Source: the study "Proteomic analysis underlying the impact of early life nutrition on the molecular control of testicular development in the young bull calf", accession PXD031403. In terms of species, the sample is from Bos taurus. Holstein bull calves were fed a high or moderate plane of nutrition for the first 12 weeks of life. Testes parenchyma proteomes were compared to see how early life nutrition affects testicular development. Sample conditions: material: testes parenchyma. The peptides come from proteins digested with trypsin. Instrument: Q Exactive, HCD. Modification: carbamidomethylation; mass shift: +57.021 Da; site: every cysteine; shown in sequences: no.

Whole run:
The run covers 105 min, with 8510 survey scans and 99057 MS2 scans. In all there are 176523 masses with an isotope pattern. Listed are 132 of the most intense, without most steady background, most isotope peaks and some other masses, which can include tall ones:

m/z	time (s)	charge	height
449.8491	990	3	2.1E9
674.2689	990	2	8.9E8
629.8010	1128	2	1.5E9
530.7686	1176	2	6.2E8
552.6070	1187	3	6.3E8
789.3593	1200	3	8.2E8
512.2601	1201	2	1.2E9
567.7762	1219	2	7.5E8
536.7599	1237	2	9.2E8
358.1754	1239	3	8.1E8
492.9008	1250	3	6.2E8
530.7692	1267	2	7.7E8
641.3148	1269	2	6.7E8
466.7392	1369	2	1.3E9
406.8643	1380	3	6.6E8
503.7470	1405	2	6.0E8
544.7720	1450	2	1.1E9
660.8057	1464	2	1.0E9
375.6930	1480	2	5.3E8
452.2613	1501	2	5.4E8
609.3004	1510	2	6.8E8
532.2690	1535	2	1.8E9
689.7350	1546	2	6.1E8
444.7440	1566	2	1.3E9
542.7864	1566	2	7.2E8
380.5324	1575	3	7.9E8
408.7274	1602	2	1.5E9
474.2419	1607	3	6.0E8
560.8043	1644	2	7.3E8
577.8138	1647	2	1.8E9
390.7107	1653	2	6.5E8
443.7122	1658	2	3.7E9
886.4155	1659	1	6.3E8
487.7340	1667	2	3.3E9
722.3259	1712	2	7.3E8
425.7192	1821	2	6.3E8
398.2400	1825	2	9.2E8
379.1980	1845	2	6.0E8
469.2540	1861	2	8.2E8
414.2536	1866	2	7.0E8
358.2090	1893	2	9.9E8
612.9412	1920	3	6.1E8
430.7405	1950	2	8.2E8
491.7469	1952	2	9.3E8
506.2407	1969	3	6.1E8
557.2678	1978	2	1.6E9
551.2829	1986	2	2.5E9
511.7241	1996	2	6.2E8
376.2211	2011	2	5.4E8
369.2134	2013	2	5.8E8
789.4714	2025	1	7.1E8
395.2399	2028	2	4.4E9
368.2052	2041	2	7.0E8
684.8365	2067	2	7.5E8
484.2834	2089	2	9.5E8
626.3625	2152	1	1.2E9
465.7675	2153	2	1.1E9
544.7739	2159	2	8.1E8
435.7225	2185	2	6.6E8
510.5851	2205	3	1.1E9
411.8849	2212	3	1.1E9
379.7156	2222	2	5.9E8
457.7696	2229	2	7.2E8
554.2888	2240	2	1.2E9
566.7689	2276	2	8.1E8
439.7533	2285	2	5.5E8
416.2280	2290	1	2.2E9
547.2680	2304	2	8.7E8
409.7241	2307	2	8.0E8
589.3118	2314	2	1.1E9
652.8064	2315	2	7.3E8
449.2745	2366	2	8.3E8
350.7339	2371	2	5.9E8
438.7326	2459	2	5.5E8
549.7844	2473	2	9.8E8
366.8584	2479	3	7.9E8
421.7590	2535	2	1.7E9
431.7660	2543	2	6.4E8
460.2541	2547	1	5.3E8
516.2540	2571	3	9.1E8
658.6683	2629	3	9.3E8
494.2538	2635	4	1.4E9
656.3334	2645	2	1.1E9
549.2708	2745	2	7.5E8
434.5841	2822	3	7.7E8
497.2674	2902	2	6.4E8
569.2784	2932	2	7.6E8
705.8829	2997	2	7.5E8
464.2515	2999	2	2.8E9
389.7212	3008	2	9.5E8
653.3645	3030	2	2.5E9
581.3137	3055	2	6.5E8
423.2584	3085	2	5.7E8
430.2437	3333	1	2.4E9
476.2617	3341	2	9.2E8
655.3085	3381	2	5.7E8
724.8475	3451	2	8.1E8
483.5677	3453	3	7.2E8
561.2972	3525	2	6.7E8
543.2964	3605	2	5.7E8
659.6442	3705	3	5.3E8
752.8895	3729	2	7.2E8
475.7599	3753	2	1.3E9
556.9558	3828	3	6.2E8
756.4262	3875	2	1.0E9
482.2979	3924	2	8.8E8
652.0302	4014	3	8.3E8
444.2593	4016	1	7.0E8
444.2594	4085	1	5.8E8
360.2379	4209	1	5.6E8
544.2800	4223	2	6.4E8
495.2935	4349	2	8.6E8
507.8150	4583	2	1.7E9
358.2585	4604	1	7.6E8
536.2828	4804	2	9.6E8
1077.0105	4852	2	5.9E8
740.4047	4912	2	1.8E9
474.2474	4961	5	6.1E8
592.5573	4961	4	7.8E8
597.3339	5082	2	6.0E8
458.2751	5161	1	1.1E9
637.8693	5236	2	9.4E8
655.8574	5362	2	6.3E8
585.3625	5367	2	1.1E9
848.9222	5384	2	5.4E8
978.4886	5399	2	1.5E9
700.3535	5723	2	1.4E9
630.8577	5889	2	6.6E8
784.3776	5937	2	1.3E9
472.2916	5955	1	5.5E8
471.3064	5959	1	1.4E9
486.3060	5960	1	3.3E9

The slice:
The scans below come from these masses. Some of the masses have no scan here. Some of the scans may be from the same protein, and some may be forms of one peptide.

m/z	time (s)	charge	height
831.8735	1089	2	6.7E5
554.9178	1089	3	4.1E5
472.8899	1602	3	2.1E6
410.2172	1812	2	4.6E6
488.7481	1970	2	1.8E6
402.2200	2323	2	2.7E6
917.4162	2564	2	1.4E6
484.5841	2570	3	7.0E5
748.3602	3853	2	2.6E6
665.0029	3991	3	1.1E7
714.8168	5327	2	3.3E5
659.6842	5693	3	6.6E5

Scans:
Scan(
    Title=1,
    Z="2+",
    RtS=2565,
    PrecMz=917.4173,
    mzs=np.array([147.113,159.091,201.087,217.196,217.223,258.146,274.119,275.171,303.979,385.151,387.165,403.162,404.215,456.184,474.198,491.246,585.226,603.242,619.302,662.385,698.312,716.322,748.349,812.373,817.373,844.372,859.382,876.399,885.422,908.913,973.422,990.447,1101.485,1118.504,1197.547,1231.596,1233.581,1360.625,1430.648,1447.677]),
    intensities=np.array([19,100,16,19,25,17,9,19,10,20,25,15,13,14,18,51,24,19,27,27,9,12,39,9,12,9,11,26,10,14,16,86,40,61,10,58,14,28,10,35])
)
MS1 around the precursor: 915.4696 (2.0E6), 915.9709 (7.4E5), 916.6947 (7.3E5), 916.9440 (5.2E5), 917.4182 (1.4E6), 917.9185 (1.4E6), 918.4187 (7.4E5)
Labelled peaks: y1 = 147.11, y2 = 275.17, y3 = 404.22, y4 = 491.25, y5 = 619.30, y6 = 748.35, y7 = 876.40, y8 = 990.45, y9 = 1118.50, y10 = 1231.60, y11 = 1360.63, y12 = 1447.68, y13(2+) = 817.37, b2 = 201.09, b3 = 387.17, b4 = 474.20, b5 = 603.24, b6 = 716.32, b7 = 844.37, y2-NH3 = 258.15, y7-NH3 = 859.38, y8-NH3 = 973.42, y9-NH3 = 1101.49, y12-NH3 = 1430.65, b4-H2O = 456.18, b5-H2O = 585.23, b6-H2O = 698.31, parent-NH3(2+) = 908.91, internal-WS = 274.12, internal-EWS-H2O = 385.15, internal-EWS = 403.16, imm W = 159.09
Candidate peptides:
- AEWSELQNQEQSEQK | secure
Source protein: protein-tyrosine-phosphatase (PTPN12, A0A3Q1M0B4)

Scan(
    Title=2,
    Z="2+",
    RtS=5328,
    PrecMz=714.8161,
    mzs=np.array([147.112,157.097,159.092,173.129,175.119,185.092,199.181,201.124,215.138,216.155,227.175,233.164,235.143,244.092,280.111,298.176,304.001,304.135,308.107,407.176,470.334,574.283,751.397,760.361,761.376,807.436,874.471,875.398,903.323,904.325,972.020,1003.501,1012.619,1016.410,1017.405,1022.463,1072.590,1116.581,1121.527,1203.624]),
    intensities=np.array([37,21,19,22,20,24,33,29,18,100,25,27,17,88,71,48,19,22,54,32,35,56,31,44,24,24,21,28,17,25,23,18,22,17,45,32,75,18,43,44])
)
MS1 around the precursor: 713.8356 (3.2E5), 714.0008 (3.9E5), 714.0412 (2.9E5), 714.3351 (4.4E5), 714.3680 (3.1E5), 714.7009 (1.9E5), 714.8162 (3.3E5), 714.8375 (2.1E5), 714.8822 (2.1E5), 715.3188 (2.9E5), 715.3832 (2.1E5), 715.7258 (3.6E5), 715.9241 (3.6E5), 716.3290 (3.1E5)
Labelled peaks: y1 = 147.11, y5 = 574.28, y6 = 760.36, y7 = 875.40, y8 = 1022.46, y9 = 1121.53, b2 = 308.11, b3 = 407.18, a2 = 280.11, imm W = 159.09
Candidate peptides:
- CFVFDWPTNDK | secure
Source protein: Guanylate binding protein family member 6 (LOC513659, F1N1I1)

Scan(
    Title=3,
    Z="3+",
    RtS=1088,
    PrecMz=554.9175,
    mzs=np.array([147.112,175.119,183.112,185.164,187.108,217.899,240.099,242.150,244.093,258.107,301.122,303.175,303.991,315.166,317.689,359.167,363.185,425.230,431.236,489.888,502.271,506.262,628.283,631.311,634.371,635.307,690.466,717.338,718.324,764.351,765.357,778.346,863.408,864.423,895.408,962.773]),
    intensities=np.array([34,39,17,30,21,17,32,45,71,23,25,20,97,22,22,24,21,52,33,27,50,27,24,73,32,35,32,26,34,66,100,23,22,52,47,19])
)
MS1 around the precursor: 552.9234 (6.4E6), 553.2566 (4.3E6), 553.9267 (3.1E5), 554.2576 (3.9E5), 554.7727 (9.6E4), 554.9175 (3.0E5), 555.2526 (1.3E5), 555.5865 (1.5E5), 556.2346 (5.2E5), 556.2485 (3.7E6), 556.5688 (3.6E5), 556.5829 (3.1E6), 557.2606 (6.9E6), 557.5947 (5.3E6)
Labelled peaks: y1 = 175.12, y2 = 303.18, y3 = 431.24, y4 = 502.27, y5 = 631.31, y6 = 778.35, b2 = 242.15, b5 = 628.28
Candidate peptides:
- LQEQEQEM(ox)EAQQR | secure
Source protein: Guanylate binding protein family member 6 (LOC513659, F1N1I1)

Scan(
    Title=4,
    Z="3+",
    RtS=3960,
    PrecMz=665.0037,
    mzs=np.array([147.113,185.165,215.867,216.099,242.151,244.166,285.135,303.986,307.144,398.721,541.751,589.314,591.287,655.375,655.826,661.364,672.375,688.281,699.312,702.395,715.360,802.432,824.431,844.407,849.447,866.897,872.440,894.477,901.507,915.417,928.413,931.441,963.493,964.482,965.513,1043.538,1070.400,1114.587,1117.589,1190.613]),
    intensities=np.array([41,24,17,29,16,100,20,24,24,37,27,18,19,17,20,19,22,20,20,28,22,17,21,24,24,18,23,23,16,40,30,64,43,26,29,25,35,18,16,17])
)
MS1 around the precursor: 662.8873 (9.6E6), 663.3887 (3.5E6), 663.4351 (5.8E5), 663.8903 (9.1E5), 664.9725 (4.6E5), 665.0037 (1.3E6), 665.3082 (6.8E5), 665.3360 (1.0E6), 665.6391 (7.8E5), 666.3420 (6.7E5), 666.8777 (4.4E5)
Labelled peaks: y1 = 147.11, y2 = 244.17, y6 = 715.36, y7 = 844.41, y8 = 931.44, b7 = 849.45, b8 = 963.49, b5-H2O = 589.31, b6-H2O = 702.40, b15-NH3(2+) = 866.90
Candidate peptides:
- ELLHNIENVSEDQLDPK | probable
Source protein: Guanylate binding protein family member 6 (LOC513659, F1N1I1)
Probable second peptide in the scan: GHVFEETQVAGTPM(ox)FVVK [z=3] - b6 = 699.31, y8 = 894.48, b8 = 928.41, y9 = 965.51

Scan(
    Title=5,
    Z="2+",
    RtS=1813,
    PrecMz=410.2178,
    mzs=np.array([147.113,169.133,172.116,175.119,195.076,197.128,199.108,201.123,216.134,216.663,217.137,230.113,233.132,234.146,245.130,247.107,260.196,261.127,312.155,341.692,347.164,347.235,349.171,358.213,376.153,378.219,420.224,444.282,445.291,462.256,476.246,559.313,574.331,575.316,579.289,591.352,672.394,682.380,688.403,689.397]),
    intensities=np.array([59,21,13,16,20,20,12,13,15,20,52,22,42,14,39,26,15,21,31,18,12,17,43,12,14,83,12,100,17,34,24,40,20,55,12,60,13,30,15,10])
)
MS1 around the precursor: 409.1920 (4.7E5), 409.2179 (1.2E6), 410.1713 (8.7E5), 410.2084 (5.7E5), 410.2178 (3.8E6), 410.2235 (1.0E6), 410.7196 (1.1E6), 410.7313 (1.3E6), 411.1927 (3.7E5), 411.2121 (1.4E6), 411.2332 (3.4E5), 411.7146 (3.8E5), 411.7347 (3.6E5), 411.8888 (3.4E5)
Labelled peaks: y1 = 147.11, y2 = 260.20, y4 = 444.28, y5 = 559.31, y6 = 672.39, b2 = 261.13, b3 = 376.15, b2-CH4SO = 197.13, b3-CH4SO = 312.16, a2 = 233.13, parent-CH4SO(2+) = 378.22
Candidate peptides:
- M(ox)LDPSIK | secure
Source protein: Methionine adenosyltransferase 2 subunit beta (MAT2B, Q29RI9)

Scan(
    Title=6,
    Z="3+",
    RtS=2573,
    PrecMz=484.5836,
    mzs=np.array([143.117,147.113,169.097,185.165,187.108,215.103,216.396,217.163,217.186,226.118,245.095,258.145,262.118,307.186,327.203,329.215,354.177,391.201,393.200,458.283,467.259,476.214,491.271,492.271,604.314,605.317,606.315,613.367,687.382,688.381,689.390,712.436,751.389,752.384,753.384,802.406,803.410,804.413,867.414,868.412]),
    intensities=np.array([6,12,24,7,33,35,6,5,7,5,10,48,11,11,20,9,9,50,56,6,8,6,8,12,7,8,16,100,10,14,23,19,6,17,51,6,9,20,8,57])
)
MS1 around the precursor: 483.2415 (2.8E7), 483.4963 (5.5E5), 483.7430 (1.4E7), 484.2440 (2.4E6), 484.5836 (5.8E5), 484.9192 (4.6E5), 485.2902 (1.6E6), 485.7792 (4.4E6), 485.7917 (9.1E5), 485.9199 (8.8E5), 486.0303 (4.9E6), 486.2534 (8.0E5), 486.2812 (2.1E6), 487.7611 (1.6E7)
Labelled peaks: y6 = 689.39, y8(2+) = 458.28
Candidate peptides:
- EDYELISTKPTR | uncertain
Source protein: Receptor-interacting serine/threonine-protein kinase 2 (RIPK2, Q3SZJ2), if the peptide is right

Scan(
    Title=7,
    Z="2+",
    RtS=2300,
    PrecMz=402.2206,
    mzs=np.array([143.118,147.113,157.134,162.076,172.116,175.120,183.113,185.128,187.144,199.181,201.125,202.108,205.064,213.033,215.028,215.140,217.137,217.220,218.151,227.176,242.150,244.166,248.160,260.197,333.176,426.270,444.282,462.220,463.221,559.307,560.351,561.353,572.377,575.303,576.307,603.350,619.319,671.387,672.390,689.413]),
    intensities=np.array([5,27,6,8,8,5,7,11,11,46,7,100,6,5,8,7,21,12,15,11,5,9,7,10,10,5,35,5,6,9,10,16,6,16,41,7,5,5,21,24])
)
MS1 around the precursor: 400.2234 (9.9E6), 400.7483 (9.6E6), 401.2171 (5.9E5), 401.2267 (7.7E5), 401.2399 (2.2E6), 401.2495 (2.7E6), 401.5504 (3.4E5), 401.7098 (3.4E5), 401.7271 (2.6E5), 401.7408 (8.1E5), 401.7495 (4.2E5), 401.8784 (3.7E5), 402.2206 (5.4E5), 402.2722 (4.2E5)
Relative to scan 5, this peptide measures about 15.99 Da lighter. The peaks in common include scan 5's y1, y2, y4, y5 and y6.
Labelled peaks: y1 = 147.11, y2 = 260.20, y4 = 444.28, y5 = 559.31, y6 = 672.39, y4-H2O = 426.27, a2 = 217.14
Candidate peptides:
- MLDPSIK | secure
Source protein: Methionine adenosyltransferase 2 subunit beta (MAT2B, Q29RI9)

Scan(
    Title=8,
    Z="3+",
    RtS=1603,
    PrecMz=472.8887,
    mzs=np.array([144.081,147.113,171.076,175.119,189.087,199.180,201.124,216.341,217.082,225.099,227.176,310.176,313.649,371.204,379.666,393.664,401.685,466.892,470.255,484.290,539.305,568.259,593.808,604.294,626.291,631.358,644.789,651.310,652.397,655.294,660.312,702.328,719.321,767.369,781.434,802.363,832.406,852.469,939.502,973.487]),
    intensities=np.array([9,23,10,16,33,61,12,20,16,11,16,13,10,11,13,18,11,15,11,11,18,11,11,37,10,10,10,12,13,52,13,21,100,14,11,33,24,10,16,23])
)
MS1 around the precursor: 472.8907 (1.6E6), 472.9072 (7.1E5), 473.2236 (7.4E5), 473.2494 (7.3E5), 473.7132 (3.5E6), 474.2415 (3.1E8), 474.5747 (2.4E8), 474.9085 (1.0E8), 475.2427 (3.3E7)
Labelled peaks: y1 = 175.12, y4 = 539.31, y6 = 781.43, y7 = 852.47, y8 = 939.50, y8(2+) = 470.26, b2 = 217.08, a2 = 189.09, parent-H2O(3+) = 466.89
Candidate peptides:
- SENM(ox)SAEINHLR | secure
Source protein: Guanylate binding protein family member 6 (LOC513659, F1N1I1)

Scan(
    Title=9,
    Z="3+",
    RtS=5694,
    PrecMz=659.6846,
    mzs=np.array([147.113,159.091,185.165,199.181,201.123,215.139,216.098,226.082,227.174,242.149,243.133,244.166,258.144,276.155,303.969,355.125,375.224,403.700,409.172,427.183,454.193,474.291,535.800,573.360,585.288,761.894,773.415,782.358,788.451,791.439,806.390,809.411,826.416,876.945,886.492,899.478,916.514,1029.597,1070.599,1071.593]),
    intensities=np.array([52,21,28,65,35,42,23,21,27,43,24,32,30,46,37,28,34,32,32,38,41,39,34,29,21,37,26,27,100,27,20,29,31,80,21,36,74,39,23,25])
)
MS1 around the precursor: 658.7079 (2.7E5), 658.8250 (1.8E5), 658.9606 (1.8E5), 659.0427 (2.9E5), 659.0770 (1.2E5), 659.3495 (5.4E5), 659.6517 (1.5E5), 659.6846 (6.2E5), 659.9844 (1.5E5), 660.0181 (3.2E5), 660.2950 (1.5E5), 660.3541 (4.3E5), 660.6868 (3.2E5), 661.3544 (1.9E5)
Labelled peaks: y1 = 147.11, y2 = 276.16, y3 = 375.22, y4 = 474.29, y5 = 573.36, y7 = 788.45, y8 = 916.51, y9 = 1029.60, b5 = 585.29, y2-H2O = 258.14, y8-NH3 = 899.48, b2-H2O = 226.08, b3-H2O = 355.13, b4-H2O = 454.19, a2 = 216.10, internal-LQ = 242.15
Candidate peptides:
- ENEVLQSFLQSQVVVEK as its M+1 isotope | secure
Source protein: Guanylate binding protein family member 6 (LOC513659, F1N1I1)

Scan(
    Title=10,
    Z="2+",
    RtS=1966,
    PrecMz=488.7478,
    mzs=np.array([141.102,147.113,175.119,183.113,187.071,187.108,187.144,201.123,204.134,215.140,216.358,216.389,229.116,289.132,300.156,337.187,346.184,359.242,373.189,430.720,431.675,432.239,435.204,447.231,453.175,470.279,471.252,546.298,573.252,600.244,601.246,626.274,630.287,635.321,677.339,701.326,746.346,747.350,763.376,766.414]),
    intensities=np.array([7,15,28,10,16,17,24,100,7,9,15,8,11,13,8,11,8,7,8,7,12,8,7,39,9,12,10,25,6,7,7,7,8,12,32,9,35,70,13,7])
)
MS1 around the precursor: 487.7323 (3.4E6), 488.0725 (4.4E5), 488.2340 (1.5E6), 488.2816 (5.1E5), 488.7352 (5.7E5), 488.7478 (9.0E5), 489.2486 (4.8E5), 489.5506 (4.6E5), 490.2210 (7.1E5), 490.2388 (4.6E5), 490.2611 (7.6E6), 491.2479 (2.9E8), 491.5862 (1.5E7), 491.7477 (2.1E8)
Labelled peaks: y1 = 175.12, y3 = 346.18, y4 = 447.23, y5 = 546.30, y6 = 677.34, b2 = 187.07, b3 = 300.16
Candidate peptides:
- EGIMVTGNR | secure
Source protein: Guanylate binding protein family member 6 (LOC513659, F1N1I1)

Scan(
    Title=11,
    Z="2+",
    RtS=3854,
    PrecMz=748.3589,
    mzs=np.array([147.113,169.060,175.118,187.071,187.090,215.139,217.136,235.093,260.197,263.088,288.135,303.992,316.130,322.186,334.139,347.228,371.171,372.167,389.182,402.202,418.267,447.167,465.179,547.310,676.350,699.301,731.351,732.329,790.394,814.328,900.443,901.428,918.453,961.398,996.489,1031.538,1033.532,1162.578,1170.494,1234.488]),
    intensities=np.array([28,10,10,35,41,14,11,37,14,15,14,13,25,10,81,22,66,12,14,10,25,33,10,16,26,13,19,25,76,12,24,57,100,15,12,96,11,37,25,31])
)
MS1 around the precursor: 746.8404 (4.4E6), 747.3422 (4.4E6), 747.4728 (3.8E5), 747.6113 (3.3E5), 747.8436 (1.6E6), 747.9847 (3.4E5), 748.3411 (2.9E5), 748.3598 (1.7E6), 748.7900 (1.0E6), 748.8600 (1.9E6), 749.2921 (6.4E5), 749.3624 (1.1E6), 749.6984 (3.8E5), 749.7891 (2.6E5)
Labelled peaks: y1 = 147.11, y2 = 260.20, y3 = 347.23, y4 = 418.27, y5 = 547.31, y6 = 676.35, y7 = 790.39, y8 = 918.45, y9 = 1031.54, y10 = 1162.58, b2 = 187.07, b3 = 334.14, b4 = 465.18, y8-H2O = 900.44, y8-NH3 = 901.43, b2-H2O = 169.06, b3-H2O = 316.13, b4-H2O = 447.17
Candidate peptides:
- EGFMLQNEEASIK | secure
Source protein: Guanylate binding protein family member 6 (LOC513659, F1N1I1)
Probable second peptide in the scan: MMGSEFDFEEM(ox)K [z=2] - b2 = 263.09, y5 = 699.30, y6 = 814.33, y7 = 961.40, y10 = 1234.49

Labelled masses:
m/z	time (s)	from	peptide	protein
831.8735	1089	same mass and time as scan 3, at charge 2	LQEQEQEM(ox)EAQQR	Guanylate binding protein family member 6 (F1N1I1)
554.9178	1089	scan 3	LQEQEQEM(ox)EAQQR	Guanylate binding protein family member 6 (F1N1I1)
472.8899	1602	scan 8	SENM(ox)SAEINHLR	Guanylate binding protein family member 6 (F1N1I1)
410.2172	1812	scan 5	M(ox)LDPSIK	MAT2B
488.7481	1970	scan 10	EGIMVTGNR	Guanylate binding protein family member 6 (F1N1I1)
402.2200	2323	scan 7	MLDPSIK	MAT2B
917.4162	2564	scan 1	AEWSELQNQEQSEQK	PTPN12
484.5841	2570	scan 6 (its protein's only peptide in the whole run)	EDYELISTKPTR (uncertain)	RIPK2, if the peptide is right (rests on one peptide)
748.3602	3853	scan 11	EGFMLQNEEASIK	Guanylate binding protein family member 6 (F1N1I1)
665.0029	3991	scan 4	ELLHNIENVSEDQLDPK	Guanylate binding protein family member 6 (F1N1I1)
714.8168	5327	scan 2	CFVFDWPTNDK	Guanylate binding protein family member 6 (F1N1I1)
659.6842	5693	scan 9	ENEVLQSFLQSQVVVEK as its M+1 isotope	Guanylate binding protein family member 6 (F1N1I1)

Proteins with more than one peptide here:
- Scans 2, 3, 4, 8, 9, 10 and 11: 7 peptides of Guanylate binding protein family member 6 (LOC513659, F1N1I1). These scans cover residues 233-260, 283-291, 392-404, 456-472, 509-521 and 568-579 of its 628 residues.